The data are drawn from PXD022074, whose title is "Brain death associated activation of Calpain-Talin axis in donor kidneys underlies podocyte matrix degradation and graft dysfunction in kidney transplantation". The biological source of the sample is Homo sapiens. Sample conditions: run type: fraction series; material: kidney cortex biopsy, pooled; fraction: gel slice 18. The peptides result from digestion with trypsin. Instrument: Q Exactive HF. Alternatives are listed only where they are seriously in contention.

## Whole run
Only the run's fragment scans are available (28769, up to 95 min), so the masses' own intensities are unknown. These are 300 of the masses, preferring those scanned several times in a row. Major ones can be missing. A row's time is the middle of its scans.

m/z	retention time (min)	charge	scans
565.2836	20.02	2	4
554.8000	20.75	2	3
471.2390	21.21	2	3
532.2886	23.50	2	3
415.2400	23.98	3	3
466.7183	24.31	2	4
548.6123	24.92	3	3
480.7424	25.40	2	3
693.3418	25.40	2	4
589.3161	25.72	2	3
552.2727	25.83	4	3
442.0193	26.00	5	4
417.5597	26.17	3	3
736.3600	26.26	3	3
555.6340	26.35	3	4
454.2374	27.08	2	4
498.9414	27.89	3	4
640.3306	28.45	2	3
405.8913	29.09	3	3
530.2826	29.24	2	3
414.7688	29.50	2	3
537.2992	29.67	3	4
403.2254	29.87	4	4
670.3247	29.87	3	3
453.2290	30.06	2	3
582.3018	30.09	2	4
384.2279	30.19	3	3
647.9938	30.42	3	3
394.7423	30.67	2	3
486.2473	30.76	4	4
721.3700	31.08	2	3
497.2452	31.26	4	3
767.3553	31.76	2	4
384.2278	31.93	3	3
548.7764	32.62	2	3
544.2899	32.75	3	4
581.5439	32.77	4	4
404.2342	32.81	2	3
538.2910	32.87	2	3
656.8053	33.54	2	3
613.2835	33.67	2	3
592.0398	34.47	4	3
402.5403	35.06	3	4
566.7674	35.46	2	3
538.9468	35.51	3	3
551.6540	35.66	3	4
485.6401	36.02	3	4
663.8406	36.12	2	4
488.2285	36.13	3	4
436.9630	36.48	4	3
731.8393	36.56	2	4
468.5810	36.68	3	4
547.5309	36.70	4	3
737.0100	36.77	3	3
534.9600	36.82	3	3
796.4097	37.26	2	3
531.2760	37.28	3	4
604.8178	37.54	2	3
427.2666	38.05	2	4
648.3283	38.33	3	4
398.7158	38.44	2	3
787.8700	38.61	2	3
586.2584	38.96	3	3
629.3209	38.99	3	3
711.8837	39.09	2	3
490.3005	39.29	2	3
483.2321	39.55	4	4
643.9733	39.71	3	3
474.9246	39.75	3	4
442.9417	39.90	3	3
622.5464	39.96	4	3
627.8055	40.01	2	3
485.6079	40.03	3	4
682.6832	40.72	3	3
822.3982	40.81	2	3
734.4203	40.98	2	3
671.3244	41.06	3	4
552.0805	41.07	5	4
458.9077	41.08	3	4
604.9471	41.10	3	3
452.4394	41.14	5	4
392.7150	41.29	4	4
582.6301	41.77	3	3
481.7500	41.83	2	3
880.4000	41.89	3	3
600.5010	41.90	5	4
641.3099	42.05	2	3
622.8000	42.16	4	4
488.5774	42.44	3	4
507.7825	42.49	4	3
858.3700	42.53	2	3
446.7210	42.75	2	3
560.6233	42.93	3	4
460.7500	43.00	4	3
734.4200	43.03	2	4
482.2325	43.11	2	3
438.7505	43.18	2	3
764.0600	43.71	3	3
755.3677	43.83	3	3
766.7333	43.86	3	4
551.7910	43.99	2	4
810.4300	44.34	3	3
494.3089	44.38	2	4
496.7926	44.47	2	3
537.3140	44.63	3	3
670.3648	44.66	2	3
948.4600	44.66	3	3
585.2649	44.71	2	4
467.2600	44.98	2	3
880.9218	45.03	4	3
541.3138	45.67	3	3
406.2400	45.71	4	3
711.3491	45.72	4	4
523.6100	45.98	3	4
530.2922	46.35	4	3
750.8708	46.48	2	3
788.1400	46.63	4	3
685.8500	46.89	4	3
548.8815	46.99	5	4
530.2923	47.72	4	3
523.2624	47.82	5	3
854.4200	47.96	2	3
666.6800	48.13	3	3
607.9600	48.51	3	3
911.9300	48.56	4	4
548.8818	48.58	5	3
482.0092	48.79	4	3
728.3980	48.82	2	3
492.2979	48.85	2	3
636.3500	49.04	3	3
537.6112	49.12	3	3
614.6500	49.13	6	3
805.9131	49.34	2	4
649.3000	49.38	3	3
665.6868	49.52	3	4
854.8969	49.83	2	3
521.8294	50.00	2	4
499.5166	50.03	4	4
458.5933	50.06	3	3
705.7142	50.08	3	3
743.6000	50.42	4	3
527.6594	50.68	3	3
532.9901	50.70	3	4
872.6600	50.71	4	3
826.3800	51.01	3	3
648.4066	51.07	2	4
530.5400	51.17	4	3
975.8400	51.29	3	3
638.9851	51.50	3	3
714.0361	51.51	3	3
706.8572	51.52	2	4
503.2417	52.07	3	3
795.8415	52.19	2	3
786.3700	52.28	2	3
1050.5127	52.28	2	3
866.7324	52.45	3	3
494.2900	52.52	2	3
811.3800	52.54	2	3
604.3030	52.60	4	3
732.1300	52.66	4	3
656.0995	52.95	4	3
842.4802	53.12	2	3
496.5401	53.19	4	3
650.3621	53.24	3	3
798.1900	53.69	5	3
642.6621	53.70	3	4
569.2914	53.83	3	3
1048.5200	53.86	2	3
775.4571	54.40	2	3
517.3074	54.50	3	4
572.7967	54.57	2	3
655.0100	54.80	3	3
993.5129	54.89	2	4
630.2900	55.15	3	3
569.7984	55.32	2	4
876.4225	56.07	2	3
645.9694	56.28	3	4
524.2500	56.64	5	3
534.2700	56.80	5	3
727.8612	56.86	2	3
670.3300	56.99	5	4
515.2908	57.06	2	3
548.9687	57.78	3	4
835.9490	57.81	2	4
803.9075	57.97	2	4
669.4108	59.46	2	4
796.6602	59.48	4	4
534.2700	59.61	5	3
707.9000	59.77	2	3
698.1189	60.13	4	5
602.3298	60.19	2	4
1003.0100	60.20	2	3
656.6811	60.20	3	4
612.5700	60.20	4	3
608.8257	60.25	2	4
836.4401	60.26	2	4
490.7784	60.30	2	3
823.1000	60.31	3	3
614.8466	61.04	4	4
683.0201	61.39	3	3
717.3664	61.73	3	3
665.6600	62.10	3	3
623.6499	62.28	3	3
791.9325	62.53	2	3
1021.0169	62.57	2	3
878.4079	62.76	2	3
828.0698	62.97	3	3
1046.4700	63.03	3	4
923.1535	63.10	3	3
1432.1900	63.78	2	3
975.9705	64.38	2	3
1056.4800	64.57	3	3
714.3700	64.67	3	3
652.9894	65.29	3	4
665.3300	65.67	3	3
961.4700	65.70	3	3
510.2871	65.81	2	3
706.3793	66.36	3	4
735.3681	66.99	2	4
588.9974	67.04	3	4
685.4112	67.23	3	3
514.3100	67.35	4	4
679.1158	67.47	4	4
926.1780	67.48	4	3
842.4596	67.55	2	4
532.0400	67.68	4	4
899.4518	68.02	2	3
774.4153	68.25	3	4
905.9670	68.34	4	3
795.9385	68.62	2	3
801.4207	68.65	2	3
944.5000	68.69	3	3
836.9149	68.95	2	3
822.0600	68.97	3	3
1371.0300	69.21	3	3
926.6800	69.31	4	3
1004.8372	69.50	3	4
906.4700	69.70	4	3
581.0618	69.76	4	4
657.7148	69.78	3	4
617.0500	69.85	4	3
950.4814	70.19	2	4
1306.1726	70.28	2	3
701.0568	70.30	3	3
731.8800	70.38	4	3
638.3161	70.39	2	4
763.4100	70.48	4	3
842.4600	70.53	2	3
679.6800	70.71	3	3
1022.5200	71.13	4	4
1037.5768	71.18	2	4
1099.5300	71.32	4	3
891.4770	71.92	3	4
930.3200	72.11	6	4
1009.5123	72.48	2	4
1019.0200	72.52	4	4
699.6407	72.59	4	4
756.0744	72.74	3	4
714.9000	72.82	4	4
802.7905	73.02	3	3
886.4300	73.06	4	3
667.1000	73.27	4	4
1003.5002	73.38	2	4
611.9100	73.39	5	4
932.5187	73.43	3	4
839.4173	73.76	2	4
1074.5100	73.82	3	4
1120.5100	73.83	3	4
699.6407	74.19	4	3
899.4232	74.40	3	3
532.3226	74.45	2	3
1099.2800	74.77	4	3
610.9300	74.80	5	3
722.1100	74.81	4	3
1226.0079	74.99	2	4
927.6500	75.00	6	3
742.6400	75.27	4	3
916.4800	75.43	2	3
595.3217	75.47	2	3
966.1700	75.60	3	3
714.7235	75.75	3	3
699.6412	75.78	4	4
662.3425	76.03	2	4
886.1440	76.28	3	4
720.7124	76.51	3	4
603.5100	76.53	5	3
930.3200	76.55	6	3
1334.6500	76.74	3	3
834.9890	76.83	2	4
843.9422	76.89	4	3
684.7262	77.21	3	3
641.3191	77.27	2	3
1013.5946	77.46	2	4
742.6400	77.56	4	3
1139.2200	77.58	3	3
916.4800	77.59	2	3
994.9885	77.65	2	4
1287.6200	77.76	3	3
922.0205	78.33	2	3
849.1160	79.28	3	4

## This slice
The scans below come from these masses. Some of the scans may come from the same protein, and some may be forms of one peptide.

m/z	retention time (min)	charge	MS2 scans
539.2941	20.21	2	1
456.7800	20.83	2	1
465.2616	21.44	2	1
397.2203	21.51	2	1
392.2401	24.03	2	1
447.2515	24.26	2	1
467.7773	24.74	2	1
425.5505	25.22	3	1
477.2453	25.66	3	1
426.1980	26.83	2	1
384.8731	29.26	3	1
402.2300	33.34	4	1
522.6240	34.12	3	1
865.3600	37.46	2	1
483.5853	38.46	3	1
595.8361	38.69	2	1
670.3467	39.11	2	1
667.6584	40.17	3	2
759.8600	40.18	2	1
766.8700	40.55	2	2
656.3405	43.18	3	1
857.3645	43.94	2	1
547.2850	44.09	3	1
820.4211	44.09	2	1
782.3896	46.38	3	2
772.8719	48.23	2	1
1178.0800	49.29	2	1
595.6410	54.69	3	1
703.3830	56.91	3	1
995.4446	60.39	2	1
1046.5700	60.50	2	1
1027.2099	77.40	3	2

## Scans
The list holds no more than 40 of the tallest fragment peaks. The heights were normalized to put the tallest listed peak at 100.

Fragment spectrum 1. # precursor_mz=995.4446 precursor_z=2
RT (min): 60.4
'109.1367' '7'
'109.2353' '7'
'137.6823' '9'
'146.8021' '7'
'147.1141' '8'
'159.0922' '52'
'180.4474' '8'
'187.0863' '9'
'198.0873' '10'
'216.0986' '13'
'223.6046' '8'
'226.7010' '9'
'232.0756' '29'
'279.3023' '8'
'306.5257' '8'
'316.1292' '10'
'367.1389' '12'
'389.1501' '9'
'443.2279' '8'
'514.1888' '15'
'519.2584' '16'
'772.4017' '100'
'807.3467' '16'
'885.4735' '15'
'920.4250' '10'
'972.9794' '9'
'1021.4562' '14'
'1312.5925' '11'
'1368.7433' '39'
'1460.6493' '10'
Peptide call: QSWEFYQTLC[+57.0215]QGEWK
Assignment confidence: 0.90
Protein: Kynurenine formamidase (AFMID, Q63HM1)
Ion assignments: imm. W at 159.0922, y6 at 807.3467, y4 at 519.2584, b4-NH3 at 514.1888, b2 at 216.0986, y10 at 1312.5925, b2-H2O at 198.0873, y7 at 920.4250, y1 at 147.1141

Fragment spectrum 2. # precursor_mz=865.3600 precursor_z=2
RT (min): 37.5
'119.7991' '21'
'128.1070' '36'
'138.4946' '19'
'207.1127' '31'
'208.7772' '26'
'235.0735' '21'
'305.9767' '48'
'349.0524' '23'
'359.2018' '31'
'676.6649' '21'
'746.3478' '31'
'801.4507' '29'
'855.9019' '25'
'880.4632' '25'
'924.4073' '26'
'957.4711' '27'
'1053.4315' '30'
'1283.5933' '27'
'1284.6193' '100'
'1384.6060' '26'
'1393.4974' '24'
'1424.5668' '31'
Peptide call: M[+15.9949]SAEELENQYC[+57.0215]PSR
Assignment confidence: 0.90
Protein: Kynurenine formamidase (AFMID, Q63HM1)
Ion assignments: y3 at 359.2018, y8 at 1053.4315, y7 at 924.4073, b2 at 235.0735

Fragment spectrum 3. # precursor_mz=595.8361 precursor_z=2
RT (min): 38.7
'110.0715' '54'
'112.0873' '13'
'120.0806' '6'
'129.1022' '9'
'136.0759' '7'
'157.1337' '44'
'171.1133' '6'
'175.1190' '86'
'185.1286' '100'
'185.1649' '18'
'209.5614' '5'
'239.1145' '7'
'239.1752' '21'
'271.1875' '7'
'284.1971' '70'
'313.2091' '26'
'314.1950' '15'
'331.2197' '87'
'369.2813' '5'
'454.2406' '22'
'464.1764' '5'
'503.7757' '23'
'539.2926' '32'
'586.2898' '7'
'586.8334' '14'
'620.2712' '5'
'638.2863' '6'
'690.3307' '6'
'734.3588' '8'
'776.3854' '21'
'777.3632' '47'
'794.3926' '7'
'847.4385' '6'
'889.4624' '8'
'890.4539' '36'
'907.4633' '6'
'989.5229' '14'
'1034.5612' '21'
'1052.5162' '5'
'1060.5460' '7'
Peptide call: LAVISNFDRR
Assignment confidence: 0.99
Protein: Haloacid dehalogenase-like hydrolase domain-containing protein 3 (HDHD3, Q9BSH5)
Ion assignments: b2 at 185.1286, y2 at 331.2197, y1 at 175.1190, b3 at 284.1971, y6-NH3 at 777.3632, a2 at 157.1337, y7-NH3 at 890.4539, y9++ at 539.2926, y2-H2O at 313.2091, y8++ at 503.7757, y7++ at 454.2406, y6-H2O at 776.3854, y2-NH3 at 314.1950, y8-NH3 at 989.5229, precursor-H2O++ at 586.8334, imm. R-NH3 at 112.0873, y7-H2O at 889.4624, y9-NH3 at 1060.5460, y6 at 794.3926, y5-NH3 at 690.3307, imm. F at 120.0806, AV internal at 171.1133, SNFD internal at 464.1764

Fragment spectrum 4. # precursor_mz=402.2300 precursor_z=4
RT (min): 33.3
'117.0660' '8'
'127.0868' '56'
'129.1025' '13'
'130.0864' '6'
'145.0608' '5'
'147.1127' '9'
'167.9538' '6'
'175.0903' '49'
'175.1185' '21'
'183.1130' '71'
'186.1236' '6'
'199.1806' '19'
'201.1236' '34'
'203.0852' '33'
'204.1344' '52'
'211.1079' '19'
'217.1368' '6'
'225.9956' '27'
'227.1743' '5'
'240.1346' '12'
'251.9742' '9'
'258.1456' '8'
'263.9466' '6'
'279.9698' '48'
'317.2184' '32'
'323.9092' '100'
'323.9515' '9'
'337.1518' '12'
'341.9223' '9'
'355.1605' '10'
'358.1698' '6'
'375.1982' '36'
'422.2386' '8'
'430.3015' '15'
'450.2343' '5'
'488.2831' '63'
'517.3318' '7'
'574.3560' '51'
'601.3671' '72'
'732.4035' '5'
Peptide call: VTTKINHHDKINGK with an M+1 precursor
Assignment confidence: 0.20
Runners-up: IIADHQAILQVEQK (prob. 0.15)
Ion assignments for the first candidate: b2-H2O at 183.1130, y2 at 204.1344, b2 at 201.1236, y1-H2O at 129.1025, y1 at 147.1127, y1-NH3 at 130.0864, y2-H2O at 186.1236

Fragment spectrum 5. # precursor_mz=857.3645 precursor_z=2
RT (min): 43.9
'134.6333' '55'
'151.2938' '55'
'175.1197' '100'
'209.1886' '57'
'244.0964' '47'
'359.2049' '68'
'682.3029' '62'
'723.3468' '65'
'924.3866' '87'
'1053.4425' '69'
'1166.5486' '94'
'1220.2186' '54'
Compared with scan 2, the neutral mass is about 15.99 Da lighter. Shared peaks include scan 2's y3, y7 and y8.
Peptide call: MSAEELENQYC[+57.0215]PSR
Assignment confidence: 0.90
Protein: Kynurenine formamidase (AFMID, Q63HM1)
Ion assignments: y1 at 175.1197, y9 at 1166.5486, y7 at 924.3866, y8 at 1053.4425, y3 at 359.2049, y5 at 682.3029

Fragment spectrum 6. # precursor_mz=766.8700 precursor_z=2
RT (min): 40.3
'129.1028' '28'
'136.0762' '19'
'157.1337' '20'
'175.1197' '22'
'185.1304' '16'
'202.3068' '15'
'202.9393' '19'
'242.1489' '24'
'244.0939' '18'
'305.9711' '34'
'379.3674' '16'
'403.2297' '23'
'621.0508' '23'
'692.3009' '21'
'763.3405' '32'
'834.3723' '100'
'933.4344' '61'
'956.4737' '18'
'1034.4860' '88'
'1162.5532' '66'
Peptide call: none found

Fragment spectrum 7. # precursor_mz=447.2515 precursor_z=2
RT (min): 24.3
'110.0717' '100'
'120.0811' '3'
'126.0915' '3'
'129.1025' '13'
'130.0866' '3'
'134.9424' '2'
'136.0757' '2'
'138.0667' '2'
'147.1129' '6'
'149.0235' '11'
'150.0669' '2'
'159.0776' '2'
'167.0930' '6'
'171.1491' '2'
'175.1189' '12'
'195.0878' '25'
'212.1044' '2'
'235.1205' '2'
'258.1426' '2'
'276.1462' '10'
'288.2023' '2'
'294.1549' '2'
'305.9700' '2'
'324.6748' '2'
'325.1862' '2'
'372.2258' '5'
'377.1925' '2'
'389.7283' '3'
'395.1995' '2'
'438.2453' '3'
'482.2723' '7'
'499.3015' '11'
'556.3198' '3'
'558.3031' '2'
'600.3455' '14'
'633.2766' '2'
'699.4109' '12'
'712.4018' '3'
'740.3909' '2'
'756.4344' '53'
Peptide call: HGVTPNLR
Assignment confidence: 0.99
Protein: Kynurenine formamidase (AFMID, Q63HM1)
Ion assignments: imm. H at 110.0717, y7 at 756.4344, b2 at 195.0878, y5 at 600.3455, y1 at 175.1189, y6 at 699.4109, y4 at 499.3015, b3-H2O at 276.1462, y4-NH3 at 482.2723, a2 at 167.0930, precursor-H2O++ at 438.2453, b4 at 395.1995, b4-H2O at 377.1925, b3 at 294.1549, PN internal at 212.1044, y2 at 288.2023, PNL internal at 325.1862, GVT internal at 258.1426

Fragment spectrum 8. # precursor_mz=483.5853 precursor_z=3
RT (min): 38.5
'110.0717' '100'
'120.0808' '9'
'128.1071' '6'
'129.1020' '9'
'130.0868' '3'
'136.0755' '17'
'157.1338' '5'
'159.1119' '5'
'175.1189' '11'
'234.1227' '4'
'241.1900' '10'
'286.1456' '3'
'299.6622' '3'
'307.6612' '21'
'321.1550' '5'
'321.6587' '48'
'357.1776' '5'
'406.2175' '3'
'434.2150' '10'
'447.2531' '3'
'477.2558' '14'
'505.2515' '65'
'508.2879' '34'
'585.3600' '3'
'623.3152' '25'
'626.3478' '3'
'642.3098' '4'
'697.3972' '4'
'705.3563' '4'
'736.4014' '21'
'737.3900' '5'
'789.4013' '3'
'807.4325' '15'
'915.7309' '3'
Peptide call: RNYAHALDGLYR
Assignment confidence: 0.99
Protein: Mitochondrial dicarboxylate carrier (SLC25A10, Q9UBX3)
Ion assignments: imm. H at 110.0717, b4 at 505.2515, b5++ at 321.6587, y4 at 508.2879, y5 at 623.3152, y6 at 736.4014, imm. Y at 136.0755, y7 at 807.4325, a4 at 477.2558, y1 at 175.1189, b3 at 434.2150, b6++ at 357.1776, y2-NH3 at 321.1550, b5 at 642.3098, a3 at 406.2175

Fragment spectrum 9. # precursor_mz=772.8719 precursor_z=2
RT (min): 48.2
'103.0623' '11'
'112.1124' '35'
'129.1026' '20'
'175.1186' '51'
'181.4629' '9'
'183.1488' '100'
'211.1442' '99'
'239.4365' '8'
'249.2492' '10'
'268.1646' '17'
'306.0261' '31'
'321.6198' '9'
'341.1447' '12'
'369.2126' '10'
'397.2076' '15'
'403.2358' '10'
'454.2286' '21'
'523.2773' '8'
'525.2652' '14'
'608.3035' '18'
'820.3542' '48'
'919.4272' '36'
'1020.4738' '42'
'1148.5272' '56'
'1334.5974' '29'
Peptide call: [+26.0157]-LAGEGATVAAC[+57.0215]DLDR
Assignment confidence: 0.90
Protein: (3R)-3-hydroxyacyl-CoA dehydrogenase (HSD17B8, Q92506)
Ion assignments: a2 at 183.1488, b2 at 211.1442, y11 at 1148.5272, y1 at 175.1186, y7 at 820.3542, y9 at 1020.4738, y8 at 919.4272, a1 at 112.1124, y13 at 1334.5974, b5 at 454.2286, b7-H2O at 608.3035, b3 at 268.1646, b4 at 397.2076, b6 at 525.2652, a4 at 369.2126

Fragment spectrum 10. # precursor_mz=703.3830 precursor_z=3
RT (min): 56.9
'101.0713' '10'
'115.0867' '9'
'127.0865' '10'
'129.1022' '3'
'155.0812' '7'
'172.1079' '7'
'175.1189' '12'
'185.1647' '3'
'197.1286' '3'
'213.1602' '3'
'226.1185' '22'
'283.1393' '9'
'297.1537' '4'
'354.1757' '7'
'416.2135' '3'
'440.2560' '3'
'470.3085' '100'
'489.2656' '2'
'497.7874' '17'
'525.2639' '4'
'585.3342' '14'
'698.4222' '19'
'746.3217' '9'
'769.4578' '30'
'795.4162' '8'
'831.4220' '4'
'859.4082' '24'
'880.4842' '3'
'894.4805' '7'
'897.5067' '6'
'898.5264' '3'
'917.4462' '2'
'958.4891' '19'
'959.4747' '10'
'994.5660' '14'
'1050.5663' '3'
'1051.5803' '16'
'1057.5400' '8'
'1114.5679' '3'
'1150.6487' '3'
Peptide call: AVGM[+15.9949]HSFLVVGPQALDPVVR
Assignment confidence: 0.99
Protein: Haloacid dehalogenase-like hydrolase domain-containing protein 3 (HDHD3, Q9BSH5)
Ion assignments: y4 at 470.3085, y7 at 769.4578, b8 at 859.4082, PQ internal at 226.1185, b9 at 958.4891, y6 at 698.4222, y9++ at 497.7874, y10 at 1051.5803, y9 at 994.5660, y5 at 585.3342, y1 at 175.1189, GP-CO internal at 127.0865, imm. Q at 101.0713, b7 at 746.3217, GPQ internal at 283.1393, b8-CH4SO at 795.4162, b10 at 1057.5400, GP internal at 155.0812, b9-CH4SO at 894.4805, GPQA internal at 354.1757, y8 at 897.5067, a8 at 831.4220, PQA internal at 297.1537, PQALD internal at 525.2639, LV-CO internal at 185.1647, b11 at 1114.5679, b11-CH4SO at 1050.5663, LV internal at 213.1602, y8-NH3 at 880.4842, y8-H2O++ at 440.2560, y11 at 1150.6487, PV internal at 197.1286, y9-NH3++ at 489.2656

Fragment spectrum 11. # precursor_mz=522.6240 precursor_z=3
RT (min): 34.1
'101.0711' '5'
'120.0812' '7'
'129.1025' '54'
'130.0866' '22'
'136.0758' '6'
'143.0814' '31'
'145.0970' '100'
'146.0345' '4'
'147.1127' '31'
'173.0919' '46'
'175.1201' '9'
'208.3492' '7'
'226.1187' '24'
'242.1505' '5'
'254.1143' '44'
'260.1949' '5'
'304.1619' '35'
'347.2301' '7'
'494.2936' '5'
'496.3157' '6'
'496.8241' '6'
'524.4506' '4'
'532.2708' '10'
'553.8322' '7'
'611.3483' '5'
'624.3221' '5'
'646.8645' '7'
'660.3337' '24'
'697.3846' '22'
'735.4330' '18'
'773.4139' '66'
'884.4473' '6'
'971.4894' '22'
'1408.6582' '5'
Peptide call: TATADDKKLQFSLK
Assignment confidence: 0.99
Protein: Transcription factor BTF3 (BTF3, P20290)
Ion assignments: a2 at 145.0970, y1-H2O at 129.1025, b2 at 173.0919, y1 at 147.1127, y12++ at 697.3846, y1-NH3 at 130.0866, y6 at 735.4330, y11++ at 646.8645, imm. F at 120.0812, y3 at 347.2301, y9++ at 553.8322, y8++ at 496.3157, y10++ at 611.3483, y2 at 260.1949, imm. Q at 101.0711, y4 at 494.2936, LQ internal at 242.1505

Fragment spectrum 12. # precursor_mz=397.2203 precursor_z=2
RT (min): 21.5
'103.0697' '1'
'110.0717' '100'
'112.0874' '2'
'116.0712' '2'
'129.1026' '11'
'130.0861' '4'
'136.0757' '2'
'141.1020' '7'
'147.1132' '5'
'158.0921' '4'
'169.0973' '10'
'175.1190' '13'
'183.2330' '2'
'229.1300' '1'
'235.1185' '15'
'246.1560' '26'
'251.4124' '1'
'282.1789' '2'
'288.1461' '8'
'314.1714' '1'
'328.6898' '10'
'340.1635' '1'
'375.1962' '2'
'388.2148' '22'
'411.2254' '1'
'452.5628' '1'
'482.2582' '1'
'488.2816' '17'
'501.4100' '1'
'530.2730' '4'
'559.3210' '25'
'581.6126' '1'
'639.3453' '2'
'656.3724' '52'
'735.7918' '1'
Peptide call: HPALEAR
Assignment confidence: 0.99
Protein: EKC/KEOPS complex subunit TP53RK (TP53RK, Q96S44)
Ion assignments: imm. H at 110.0717, y6 at 656.3724, y2 at 246.1560, y5 at 559.3210, precursor-H2O++ at 388.2148, y4 at 488.2816, b2 at 235.1185, y1 at 175.1190, PA internal at 169.0973, y6++ at 328.6898, b3-H2O at 288.1461, PA-CO internal at 141.1020, y1-NH3 at 158.0921, b5-H2O at 530.2730, y3 at 375.1962, imm. R-NH3 at 112.0874, y6-NH3 at 639.3453, PAL internal at 282.1789, y2-NH3 at 229.1300, PALEA internal at 482.2582, ALE internal at 314.1714, PALE internal at 411.2254

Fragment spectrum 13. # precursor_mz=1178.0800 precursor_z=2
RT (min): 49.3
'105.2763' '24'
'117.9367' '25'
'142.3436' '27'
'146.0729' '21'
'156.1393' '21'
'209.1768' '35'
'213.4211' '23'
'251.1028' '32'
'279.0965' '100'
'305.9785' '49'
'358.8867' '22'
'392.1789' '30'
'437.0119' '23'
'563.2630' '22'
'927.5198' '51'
Peptide call: DYIQSTMETEKTPQGLSNLAK with an M+1 precursor
Assignment confidence: 0.55
Protein: EKC/KEOPS complex subunit TP53RK (TP53RK, Q96S44), if the peptide is right
Ion assignments: b2 at 279.0965, y9 at 927.5198, a2 at 251.1028, b3 at 392.1789

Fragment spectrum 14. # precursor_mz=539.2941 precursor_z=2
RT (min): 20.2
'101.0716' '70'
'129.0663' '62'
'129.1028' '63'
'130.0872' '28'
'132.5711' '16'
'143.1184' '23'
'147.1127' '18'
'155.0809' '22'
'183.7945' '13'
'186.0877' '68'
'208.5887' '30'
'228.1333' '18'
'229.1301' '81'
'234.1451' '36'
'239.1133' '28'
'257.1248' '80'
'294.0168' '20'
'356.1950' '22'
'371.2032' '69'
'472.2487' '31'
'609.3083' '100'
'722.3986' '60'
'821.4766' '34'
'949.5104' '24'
Peptide call: GAGAVIHTHSK
Assignment confidence: 0.99
Protein: Methylthioribulose-1-phosphate dehydratase (APIP, Q96GX9)
Ion assignments: y5 at 609.3083, a4 at 229.1301, b4 at 257.1248, a2 at 101.0716, y3 at 371.2032, b3 at 186.0877, y1-H2O at 129.1028, b2 at 129.0663, y6 at 722.3986, y2 at 234.1451, y7 at 821.4766, y4 at 472.2487, b4-H2O at 239.1133, y1-NH3 at 130.0872, y9 at 949.5104, b5 at 356.1950, GAV internal at 228.1333, y1 at 147.1127

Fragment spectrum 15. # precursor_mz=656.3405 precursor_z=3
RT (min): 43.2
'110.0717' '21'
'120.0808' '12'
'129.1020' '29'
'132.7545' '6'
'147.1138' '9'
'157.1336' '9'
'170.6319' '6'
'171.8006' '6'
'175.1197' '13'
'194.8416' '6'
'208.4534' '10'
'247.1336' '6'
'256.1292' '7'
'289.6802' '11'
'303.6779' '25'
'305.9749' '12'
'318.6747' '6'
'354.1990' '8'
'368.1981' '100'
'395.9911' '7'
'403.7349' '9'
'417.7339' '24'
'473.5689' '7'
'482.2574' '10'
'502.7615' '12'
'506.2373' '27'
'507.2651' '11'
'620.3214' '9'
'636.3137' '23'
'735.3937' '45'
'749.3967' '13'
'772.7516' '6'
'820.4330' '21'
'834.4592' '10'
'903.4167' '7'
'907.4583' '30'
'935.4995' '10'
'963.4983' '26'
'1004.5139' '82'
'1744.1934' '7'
Peptide call: ARAHGLEVEPSALEQGFR
Assignment confidence: 0.99
Protein: Haloacid dehalogenase-like hydrolase domain-containing protein 3 (HDHD3, Q9BSH5)
Ion assignments: b7++ at 368.1981, y9 at 1004.5139, b7 at 735.3937, y8 at 907.4583, b9 at 963.4983, b6++ at 303.6779, b8++ at 417.7339, y5 at 636.3137, imm. H at 110.0717, y7 at 820.4330, y6 at 749.3967, y1 at 175.1197, y9++ at 502.7615, imm. F at 120.0808, y4 at 507.2651, b8 at 834.4592, b9++ at 482.2574, PSA internal at 256.1292, b5++ at 247.1336

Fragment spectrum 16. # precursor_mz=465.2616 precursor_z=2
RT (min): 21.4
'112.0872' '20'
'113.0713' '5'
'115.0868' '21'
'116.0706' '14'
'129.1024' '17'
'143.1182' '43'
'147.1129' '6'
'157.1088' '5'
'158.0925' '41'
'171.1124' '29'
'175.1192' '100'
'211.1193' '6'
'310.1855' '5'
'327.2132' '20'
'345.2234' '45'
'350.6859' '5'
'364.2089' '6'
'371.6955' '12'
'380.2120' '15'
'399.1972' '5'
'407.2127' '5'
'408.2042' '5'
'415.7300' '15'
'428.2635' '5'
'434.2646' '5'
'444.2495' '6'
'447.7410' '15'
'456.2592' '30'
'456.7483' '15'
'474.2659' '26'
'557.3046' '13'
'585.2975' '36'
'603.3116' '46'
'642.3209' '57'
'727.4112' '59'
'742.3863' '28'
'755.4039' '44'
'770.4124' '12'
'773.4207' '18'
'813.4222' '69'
Peptide call: VAREEGLR
Assignment confidence: 0.99
Protein: Mitochondrial dicarboxylate carrier (SLC25A10, Q9UBX3)
Ion assignments: y1 at 175.1192, y7-NH3 at 813.4222, a7 at 727.4112, b6 at 642.3209, y5 at 603.3116, y3 at 345.2234, b7 at 755.4039, a2 at 143.1182, y1-NH3 at 158.0925, b5 at 585.2975, b4 at 456.2592, b2 at 171.1124, y6-NH3 at 742.3863, y4 at 474.2659, b3 at 327.2132, imm. R-NH3 at 112.0872, precursor-NH3++ at 456.7483, y6++ at 380.2120, y7++ at 415.7300, a5 at 557.3046, y6-NH3++ at 371.6955, y7-NH3++ at 407.2127, a4 at 428.2635, y1-H2O at 157.1088, b3-NH3 at 310.1855

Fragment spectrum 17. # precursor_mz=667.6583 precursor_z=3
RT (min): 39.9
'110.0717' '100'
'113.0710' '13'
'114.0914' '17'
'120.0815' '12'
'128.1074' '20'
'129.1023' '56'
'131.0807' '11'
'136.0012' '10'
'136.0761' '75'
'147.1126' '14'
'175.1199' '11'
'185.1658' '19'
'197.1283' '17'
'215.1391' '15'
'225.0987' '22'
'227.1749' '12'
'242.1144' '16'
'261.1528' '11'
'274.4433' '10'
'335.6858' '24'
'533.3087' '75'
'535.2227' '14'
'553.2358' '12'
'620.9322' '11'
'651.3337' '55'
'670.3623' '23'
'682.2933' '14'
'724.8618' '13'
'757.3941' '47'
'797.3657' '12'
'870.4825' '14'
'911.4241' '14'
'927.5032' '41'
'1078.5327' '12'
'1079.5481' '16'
Peptide call: [+42.0106]-AQSHSFPNYGLSHGLTSR
Assignment confidence: 0.85
Protein: Haloacid dehalogenase-like hydrolase domain-containing protein 3 (HDHD3, Q9BSH5)
Ion assignments: imm. H at 110.0717, y5 at 533.3087, imm. Y at 136.0761, y12++ at 651.3337, y7 at 757.3941, y9 at 927.5032, y6++ at 335.6858, y6 at 670.3623, SH internal at 225.0987, LT-H2O internal at 197.1283, b2 at 242.1144, LT internal at 215.1391, b6-H2O at 682.2933, y8 at 870.4825, b5-H2O at 535.2227, y13++ at 724.8618, b7 at 797.3657, b5 at 553.2358, imm. F at 120.0815, y1 at 175.1199

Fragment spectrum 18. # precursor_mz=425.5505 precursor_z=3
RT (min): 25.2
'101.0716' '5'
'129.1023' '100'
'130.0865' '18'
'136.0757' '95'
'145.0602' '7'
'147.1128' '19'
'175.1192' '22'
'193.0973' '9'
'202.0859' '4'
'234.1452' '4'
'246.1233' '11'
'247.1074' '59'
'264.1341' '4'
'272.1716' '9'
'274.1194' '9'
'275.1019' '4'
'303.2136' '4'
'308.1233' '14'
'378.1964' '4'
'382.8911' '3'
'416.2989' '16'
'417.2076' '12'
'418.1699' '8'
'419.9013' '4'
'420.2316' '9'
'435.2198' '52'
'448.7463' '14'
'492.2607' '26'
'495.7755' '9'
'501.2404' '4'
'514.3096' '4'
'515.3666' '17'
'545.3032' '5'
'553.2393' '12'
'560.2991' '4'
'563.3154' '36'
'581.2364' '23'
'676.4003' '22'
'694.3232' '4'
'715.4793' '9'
Peptide call: QYSGYLKGSGSK
Assignment confidence: 0.99
Protein: Lysosomal protective protein (CTSA, P10619)
Ion assignments: y1-H2O at 129.1023, imm. Y at 136.0757, y5 at 435.2198, y6 at 563.3154, y10++ at 492.2607, b5-H2O at 581.2364, y7 at 676.4003, y1 at 147.1128, y1-NH3 at 130.0865, y9++ at 448.7463, YSG internal at 308.1233, y5-H2O at 417.2076, y8++ at 420.2316, b2-H2O at 274.1194, b4-H2O at 418.1699, SG internal at 145.0602, y6-H2O at 545.3032, a1 at 101.0716, y2 at 234.1452, y4 at 378.1964, b2-NH3 at 275.1019, a2 at 264.1341, b6-H2O at 694.3232

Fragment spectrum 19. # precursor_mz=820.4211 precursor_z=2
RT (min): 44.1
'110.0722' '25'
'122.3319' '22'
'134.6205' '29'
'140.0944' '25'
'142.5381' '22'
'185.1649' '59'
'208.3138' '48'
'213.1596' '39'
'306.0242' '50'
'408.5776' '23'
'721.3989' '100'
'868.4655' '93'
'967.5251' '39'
Peptide call: LVTDEDVFPTKYGR
Assignment confidence: 0.90
Protein: MOB kinase activator 2 (MOB2, Q70IA6)
Ion assignments: y6 at 721.3989, y7 at 868.4655, a2 at 185.1649, b2 at 213.1596, y8 at 967.5251

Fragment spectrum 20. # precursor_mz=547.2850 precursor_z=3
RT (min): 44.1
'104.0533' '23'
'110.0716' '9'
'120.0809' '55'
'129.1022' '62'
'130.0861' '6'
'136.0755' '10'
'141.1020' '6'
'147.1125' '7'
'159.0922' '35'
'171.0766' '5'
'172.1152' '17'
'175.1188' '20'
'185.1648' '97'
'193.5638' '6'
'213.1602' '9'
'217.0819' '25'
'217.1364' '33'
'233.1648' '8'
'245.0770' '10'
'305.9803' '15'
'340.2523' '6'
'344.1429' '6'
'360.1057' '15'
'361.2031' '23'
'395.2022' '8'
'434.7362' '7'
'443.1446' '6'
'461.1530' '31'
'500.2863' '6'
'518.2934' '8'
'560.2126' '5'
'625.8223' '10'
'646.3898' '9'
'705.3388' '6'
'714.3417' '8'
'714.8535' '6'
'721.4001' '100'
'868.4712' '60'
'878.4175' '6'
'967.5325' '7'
The same neutral mass as scan 19, at another charge and at about the same time. Recurring here: scan 19's b2, y6, y7 and y8.
Peptide call: LVTDEDVFPTKYGR
Assignment confidence: 0.90
Protein: MOB kinase activator 2 (MOB2, Q70IA6)
Ion assignments: y6 at 721.4001, a2 at 185.1648, y7 at 868.4712, imm. F at 120.0809, TDED internal at 461.1530, TD internal at 217.0819, y6++ at 361.2031, y1 at 175.1188, DED internal at 360.1057, DE internal at 245.0770, imm. Y at 136.0755, b2 at 213.1602, y3 at 395.2022, y12++ at 714.3417, y8 at 967.5325, y7++ at 434.7362, y12-H2O++ at 705.3388, EDV internal at 344.1429

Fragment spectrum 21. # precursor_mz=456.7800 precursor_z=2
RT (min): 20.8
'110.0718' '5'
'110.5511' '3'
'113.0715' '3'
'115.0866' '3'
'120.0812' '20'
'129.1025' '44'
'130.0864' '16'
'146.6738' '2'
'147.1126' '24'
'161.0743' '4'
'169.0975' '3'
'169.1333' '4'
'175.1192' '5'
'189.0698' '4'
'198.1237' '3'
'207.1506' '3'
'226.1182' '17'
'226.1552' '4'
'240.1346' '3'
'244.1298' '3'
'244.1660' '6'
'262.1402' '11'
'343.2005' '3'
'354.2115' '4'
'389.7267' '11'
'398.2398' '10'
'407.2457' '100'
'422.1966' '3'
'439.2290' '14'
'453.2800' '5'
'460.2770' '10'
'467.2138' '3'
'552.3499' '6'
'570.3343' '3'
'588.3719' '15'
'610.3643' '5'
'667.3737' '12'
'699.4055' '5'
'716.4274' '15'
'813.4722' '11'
Peptide call: VPQKVVDK
Assignment confidence: 0.99
Protein: (3R)-3-hydroxyacyl-CoA dehydrogenase (HSD17B8, Q92506)
Ion assignments: y7++ at 407.2457, y1-H2O at 129.1025, y1 at 147.1126, PQ internal at 226.1182, y1-NH3 at 130.0864, y6 at 716.4274, y5 at 588.3719, PQKVVD internal at 667.3737, y2 at 262.1402, y7 at 813.4722, y4 at 460.2770, y7-H2O++ at 398.2398, b5 at 552.3499, b4 at 453.2800, y6-NH3 at 699.4055, a2 at 169.1333, PQK internal at 354.2115, y3-H2O at 343.2005, y2-H2O at 244.1298, PQ-CO internal at 198.1237

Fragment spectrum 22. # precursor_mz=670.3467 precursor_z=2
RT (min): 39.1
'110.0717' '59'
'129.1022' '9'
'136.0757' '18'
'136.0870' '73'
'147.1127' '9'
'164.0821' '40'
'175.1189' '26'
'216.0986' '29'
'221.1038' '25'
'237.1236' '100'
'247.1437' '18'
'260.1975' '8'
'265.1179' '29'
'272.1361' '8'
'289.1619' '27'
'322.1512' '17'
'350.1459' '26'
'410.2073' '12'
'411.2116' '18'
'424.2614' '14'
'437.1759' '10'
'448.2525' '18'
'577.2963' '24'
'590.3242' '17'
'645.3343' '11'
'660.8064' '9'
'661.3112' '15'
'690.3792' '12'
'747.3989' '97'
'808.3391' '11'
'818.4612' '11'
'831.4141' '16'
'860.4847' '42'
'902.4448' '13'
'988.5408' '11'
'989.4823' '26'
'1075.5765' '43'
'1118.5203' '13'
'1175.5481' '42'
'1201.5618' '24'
Peptide call: TYSQIGIEATTR
Assignment confidence: 0.99
Protein: Kynurenine formamidase (AFMID, Q63HM1)
Ion assignments: a2 at 237.1236, y7 at 747.3989, y10 at 1075.5765, y8 at 860.4847, SQ internal at 216.0986, b2 at 265.1179, y1 at 175.1189, y5 at 577.2963, y4 at 448.2525, imm. Y at 136.0757, y6 at 690.3792, y9 at 988.5408

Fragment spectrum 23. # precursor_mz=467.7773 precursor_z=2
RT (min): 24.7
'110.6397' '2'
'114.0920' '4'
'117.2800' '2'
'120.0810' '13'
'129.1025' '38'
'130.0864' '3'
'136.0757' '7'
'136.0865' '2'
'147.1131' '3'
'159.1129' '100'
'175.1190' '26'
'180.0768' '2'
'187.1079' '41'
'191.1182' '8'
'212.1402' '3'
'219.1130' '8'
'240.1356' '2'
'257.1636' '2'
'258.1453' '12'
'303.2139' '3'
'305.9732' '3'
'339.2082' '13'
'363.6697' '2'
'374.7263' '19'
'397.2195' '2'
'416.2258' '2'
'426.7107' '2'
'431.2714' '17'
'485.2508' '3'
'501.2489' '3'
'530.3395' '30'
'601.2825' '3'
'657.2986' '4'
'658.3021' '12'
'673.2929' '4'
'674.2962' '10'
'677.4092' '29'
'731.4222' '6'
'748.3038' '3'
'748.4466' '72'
Peptide call: SVAFVQKR
Assignment confidence: 0.99
Protein: Kynurenine formamidase (AFMID, Q63HM1)
Ion assignments: a2 at 159.1129, y6 at 748.4466, b2 at 187.1079, y4 at 530.3395, y5 at 677.4092, y1 at 175.1190, y6++ at 374.7263, y3 at 431.2714, y5++ at 339.2082, imm. F at 120.0810, b3 at 258.1453, AF-CO internal at 191.1182, AF internal at 219.1130, y6-NH3 at 731.4222, y2 at 303.2139, y4-NH3++ at 257.1636, b3-H2O at 240.1356

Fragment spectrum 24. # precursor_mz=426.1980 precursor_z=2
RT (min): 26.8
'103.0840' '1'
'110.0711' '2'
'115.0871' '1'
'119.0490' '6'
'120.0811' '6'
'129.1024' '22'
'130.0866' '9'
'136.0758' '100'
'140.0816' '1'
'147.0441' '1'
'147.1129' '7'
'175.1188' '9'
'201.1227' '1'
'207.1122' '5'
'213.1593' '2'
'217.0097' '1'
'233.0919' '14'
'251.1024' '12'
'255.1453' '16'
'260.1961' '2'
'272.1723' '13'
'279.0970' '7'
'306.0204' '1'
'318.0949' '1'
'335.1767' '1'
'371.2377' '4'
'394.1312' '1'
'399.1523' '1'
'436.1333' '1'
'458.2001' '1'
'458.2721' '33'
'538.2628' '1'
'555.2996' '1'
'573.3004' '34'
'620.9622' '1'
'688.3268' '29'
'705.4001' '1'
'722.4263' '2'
Peptide call: YDDSVPR
Assignment confidence: 0.99
Protein: Integrin alpha-6 (ITGA6, P23229)
Ion assignments: imm. Y at 136.0758, y5 at 573.3004, y4 at 458.2721, y6 at 688.3268, y2-NH3 at 255.1453, y2 at 272.1723, a2 at 251.1024, y1 at 175.1188, b2 at 279.0970, y3 at 371.2377, DDS internal at 318.0949

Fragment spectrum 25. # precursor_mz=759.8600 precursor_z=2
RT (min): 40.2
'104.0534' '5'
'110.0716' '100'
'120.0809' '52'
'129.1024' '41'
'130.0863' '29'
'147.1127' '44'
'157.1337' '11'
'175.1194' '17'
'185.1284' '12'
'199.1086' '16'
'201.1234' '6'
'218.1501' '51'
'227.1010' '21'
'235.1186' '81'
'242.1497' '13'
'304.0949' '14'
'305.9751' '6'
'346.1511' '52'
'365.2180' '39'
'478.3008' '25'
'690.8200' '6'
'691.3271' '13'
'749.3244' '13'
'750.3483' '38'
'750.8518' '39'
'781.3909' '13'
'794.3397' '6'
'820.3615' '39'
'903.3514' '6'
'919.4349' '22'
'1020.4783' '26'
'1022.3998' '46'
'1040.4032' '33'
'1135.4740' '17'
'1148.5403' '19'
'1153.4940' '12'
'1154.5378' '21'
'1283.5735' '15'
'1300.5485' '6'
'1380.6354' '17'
Compared with scan 9, this peptide measures about 26.02 Da lighter. Shared peaks include scan 9's y1, y7, y8, y9 and y11.
Peptide call: LAGEGATVAAC[+57.0215]DLDR
Assignment confidence: 0.90
Protein: (3R)-3-hydroxyacyl-CoA dehydrogenase (HSD17B8, Q92506)
Ion assignments: y7 at 820.3615, y9 at 1020.4783, y8 at 919.4349, y11 at 1148.5403, y1 at 175.1194, y6 at 749.3244, b3 at 242.1497, b2 at 185.1284, a2 at 157.1337
Likely interfering peptide: HPESNTAGMDIFAK, 2+, precursor 759.36. Ions: y1 at 147.1127, y2 at 218.1501, b2 at 235.1186, y3 at 365.2180, y4 at 478.3008, y7 at 781.3909, b8 at 794.3397, b10 at 1040.4032, b11 at 1153.4940

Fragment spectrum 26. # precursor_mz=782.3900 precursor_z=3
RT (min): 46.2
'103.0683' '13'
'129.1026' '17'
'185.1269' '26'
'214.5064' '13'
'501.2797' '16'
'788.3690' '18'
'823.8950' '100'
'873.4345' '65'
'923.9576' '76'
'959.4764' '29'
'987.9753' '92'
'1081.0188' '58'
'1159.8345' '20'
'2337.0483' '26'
Peptide call: LAGEGATVAAC[+57.0215]DLDRAAAQETVR
Assignment confidence: 0.90
Protein: (3R)-3-hydroxyacyl-CoA dehydrogenase (HSD17B8, Q92506)
Ion assignments: y15++ at 823.8950, y19++ at 987.9753, y17++ at 923.9576, y16++ at 873.4345, y21++ at 1081.0188, y18++ at 959.4764, b2 at 185.1269, y14++ at 788.3690, y9++ at 501.2797

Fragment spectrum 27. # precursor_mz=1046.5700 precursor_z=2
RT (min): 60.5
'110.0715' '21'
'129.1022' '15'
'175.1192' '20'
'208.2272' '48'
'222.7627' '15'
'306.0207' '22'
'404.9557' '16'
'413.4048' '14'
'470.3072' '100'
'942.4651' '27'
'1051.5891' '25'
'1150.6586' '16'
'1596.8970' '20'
Against scan 10, this peptide measures about 16.00 Da lighter. Recurring here: that scan's y1, y4, y10 and y11.
Peptide call: AVGMHSFLVVGPQALDPVVR
Assignment confidence: 0.90
Protein: Haloacid dehalogenase-like hydrolase domain-containing protein 3 (HDHD3, Q9BSH5)
Ion assignments: y4 at 470.3072, y10 at 1051.5891, imm. H at 110.0715, y15 at 1596.8970, y1 at 175.1192, y11 at 1150.6586

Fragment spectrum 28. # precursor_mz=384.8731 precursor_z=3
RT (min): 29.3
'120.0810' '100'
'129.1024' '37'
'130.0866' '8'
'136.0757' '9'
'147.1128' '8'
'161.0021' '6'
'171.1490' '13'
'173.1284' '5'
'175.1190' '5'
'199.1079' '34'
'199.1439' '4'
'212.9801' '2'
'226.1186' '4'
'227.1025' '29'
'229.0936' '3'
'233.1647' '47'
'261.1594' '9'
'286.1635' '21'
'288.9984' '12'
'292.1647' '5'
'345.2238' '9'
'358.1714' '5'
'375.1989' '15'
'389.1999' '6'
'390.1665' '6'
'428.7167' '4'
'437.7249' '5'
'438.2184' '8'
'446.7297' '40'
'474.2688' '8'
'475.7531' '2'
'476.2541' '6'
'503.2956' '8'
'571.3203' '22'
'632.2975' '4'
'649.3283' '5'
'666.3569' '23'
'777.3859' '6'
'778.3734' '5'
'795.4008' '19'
Peptide call: LFPEYKNNK
Assignment confidence: 0.99
Protein: Lysosomal protective protein (CTSA, P10619)
Ion assignments: imm. F at 120.0810, a2 at 233.1647, b7++ at 446.7297, y1-H2O at 129.1024, PE-CO internal at 199.1079, PE internal at 227.1025, y5 at 666.3569, y6 at 795.4008, y3 at 375.1989, imm. Y at 136.0757, b2 at 261.1594, y1-NH3 at 130.0866, y4 at 503.2956, b7-NH3++ at 438.2184, y1 at 147.1128, y6-H2O++ at 389.1999, y6-H2O at 777.3859, PEY internal at 390.1665, YK internal at 292.1647, y5-NH3 at 649.3283, y3-NH3 at 358.1714, y6-NH3 at 778.3734, b7-H2O++ at 437.7249, NN internal at 229.0936

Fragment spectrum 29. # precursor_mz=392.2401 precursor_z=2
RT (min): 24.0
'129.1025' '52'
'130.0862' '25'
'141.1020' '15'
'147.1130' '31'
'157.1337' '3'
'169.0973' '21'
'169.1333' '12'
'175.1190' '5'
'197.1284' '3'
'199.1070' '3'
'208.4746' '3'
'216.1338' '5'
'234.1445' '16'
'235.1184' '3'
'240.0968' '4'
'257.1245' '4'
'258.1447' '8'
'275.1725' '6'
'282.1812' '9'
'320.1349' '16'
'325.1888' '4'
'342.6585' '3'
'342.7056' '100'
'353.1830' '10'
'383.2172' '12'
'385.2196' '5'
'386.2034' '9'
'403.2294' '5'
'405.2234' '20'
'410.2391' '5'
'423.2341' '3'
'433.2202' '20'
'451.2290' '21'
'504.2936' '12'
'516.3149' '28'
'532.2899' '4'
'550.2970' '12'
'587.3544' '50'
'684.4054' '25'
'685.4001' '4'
Peptide call: VPAIQQK
Assignment confidence: 0.99
Protein: WASH complex subunit 3 (WASHC3, Q9Y3C0)
Ion assignments: y6++ at 342.7056, y1-H2O at 129.1025, y5 at 587.3544, y1 at 147.1130, y4 at 516.3149, y1-NH3 at 130.0862, y6 at 684.4054, PA internal at 169.0973, PA-CO internal at 141.1020, a2 at 169.1333, y3-NH3 at 386.2034, PAI internal at 282.1812, y2-NH3 at 258.1447, y2 at 275.1725, y3-H2O at 385.2196, y3 at 403.2294, PAIQ internal at 410.2391, QQ internal at 257.1245, b2 at 197.1284

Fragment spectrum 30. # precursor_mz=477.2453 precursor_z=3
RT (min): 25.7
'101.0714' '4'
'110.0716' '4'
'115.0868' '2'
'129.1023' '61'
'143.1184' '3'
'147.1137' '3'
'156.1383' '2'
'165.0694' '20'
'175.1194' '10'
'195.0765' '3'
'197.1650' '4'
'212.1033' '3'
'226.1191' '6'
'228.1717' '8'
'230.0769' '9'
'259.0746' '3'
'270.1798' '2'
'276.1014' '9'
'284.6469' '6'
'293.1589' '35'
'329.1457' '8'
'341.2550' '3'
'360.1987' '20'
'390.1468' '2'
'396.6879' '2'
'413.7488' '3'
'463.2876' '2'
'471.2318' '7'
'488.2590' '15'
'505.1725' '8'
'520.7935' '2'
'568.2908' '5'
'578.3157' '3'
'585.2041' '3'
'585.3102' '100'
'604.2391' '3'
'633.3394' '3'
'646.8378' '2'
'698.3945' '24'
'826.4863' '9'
Peptide call: M[+15.9949]QNDVKLPQGQR
Assignment confidence: 0.99
Protein: Mitochondrial dicarboxylate carrier (SLC25A10, Q9UBX3)
Ion assignments: y5 at 585.3102, y5++ at 293.1589, y6 at 698.3945, y3 at 360.1987, y4 at 488.2590, y1 at 175.1194, ND internal at 230.0769, y7 at 826.4863, b2 at 276.1014, VK internal at 228.1717, b4 at 505.1725, NDV internal at 329.1457, y4-NH3 at 471.2318, y5-NH3++ at 284.6469, PQ internal at 226.1191, y5-NH3 at 568.2908, imm. Q at 101.0714, y11-NH3++ at 633.3394, b5 at 604.2391, b2-CH4SO at 212.1033, y7++ at 413.7488, b2-NH3 at 259.0746, VKL internal at 341.2550, y8++ at 463.2876, y9++ at 520.7935, b3 at 390.1468

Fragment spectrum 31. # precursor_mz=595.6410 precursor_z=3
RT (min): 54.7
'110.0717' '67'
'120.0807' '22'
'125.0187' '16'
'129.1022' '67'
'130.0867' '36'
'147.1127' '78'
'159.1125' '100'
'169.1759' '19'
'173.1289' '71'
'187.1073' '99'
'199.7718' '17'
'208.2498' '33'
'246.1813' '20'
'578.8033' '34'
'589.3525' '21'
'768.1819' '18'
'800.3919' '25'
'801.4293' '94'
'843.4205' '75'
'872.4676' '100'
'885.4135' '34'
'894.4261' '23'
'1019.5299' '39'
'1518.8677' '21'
Peptide call: no reliable match

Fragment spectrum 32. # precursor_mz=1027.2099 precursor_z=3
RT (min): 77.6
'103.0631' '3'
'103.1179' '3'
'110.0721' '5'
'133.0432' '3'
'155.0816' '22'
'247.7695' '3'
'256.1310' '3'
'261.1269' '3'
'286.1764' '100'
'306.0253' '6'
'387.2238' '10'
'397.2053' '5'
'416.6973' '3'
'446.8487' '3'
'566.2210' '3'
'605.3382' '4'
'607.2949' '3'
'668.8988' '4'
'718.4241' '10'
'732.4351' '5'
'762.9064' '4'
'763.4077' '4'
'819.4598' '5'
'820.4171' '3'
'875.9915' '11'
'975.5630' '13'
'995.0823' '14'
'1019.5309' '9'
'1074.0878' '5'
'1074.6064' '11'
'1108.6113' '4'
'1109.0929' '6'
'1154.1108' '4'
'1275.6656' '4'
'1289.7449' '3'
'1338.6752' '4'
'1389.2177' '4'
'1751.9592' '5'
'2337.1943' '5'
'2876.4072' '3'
Peptide call: DSVPKEHILPSLAHLLPALDC[+57.0215]LEGSTPGL
Assignment confidence: 0.90
Protein: Haloacid dehalogenase-like hydrolase domain-containing protein 3 (HDHD3, Q9BSH5)
Ion assignments: y3 at 286.1764, PG internal at 155.0816, b16++ at 875.9915, y4 at 387.2238, PKEHIL internal at 718.4241, b20++ at 1074.0878, PALD internal at 397.2053, b15++ at 819.4598, imm. H at 110.0721, b14++ 13C at 763.4077, b21++ at 1154.1108, b14++ at 762.9064, b25-NH3++ at 1338.6752, b26-NH3++ at 1389.2177, PKEHI internal at 605.3382, imm. C(cam) at 133.0432, TPG internal at 256.1310

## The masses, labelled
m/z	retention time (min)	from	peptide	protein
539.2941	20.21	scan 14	GAGAVIHTHSK	APIP
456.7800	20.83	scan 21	VPQKVVDK	HSD17B8
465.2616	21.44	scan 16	VAREEGLR	SLC25A10
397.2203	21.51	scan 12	HPALEAR	TP53RK
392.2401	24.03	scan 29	VPAIQQK	WASHC3
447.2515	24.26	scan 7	HGVTPNLR	AFMID
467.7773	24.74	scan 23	SVAFVQKR	AFMID
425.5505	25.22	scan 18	QYSGYLKGSGSK	CTSA
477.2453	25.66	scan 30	M[+15.9949]QNDVKLPQGQR	SLC25A10
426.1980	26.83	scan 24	YDDSVPR	ITGA6
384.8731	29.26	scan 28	LFPEYKNNK	CTSA
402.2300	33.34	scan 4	VTTKINHHDKINGK with an M+1 precursor (only a guess)	-
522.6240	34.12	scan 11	TATADDKKLQFSLK	BTF3
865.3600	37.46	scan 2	M[+15.9949]SAEELENQYC[+57.0215]PSR	AFMID
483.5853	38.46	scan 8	RNYAHALDGLYR	SLC25A10
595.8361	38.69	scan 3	LAVISNFDRR	HDHD3
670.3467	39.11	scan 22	TYSQIGIEATTR	AFMID
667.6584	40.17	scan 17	[+42.0106]-AQSHSFPNYGLSHGLTSR	HDHD3
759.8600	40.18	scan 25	LAGEGATVAAC[+57.0215]DLDR	HSD17B8
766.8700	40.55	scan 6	unassigned	-
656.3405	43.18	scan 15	ARAHGLEVEPSALEQGFR	HDHD3
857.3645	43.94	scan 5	MSAEELENQYC[+57.0215]PSR	AFMID
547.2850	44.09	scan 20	LVTDEDVFPTKYGR	MOB2
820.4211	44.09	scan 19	LVTDEDVFPTKYGR	MOB2
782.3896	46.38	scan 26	LAGEGATVAAC[+57.0215]DLDRAAAQETVR	HSD17B8
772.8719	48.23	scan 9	[+26.0157]-LAGEGATVAAC[+57.0215]DLDR	HSD17B8
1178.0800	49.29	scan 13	DYIQSTMETEKTPQGLSNLAK with an M+1 precursor (uncertain)	TP53RK, if the peptide is right
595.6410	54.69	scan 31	unassigned	-
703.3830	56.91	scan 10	AVGM[+15.9949]HSFLVVGPQALDPVVR	HDHD3
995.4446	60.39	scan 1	QSWEFYQTLC[+57.0215]QGEWK	AFMID
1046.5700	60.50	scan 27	AVGMHSFLVVGPQALDPVVR	HDHD3
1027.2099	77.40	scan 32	DSVPKEHILPSLAHLLPALDC[+57.0215]LEGSTPGL	HDHD3

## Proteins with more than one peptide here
- Scans 1, 2, 5, 7, 22 and 23: 5 peptides of Kynurenine formamidase (AFMID, Q63HM1). These scans cover residues 18-31, 44-55, 144-151, 181-188 and 254-268 of its 303 residues.
- Scans 3, 10, 15, 17, 27 and 32: 5 peptides of Haloacid dehalogenase-like hydrolase domain-containing protein 3 (HDHD3, Q9BSH5). These scans cover residues 33-50, 55-72, 131-140 and 203-251 of its 251 residues.
- Scans 8, 16 and 30: 3 peptides of Mitochondrial dicarboxylate carrier (SLC25A10, Q9UBX3). These scans cover residues 127-158 of its 287 residues.
- Scans 9, 21, 25 and 26: 3 peptides of (3R)-3-hydroxyacyl-CoA dehydrogenase (HSD17B8, Q92506). These scans cover residues 31-53 and 210-217 of its 261 residues.
- Scans 18 and 28: 2 peptides of Lysosomal protective protein (CTSA, P10619). These scans cover residues 49-60 and 163-171 of its 480 residues.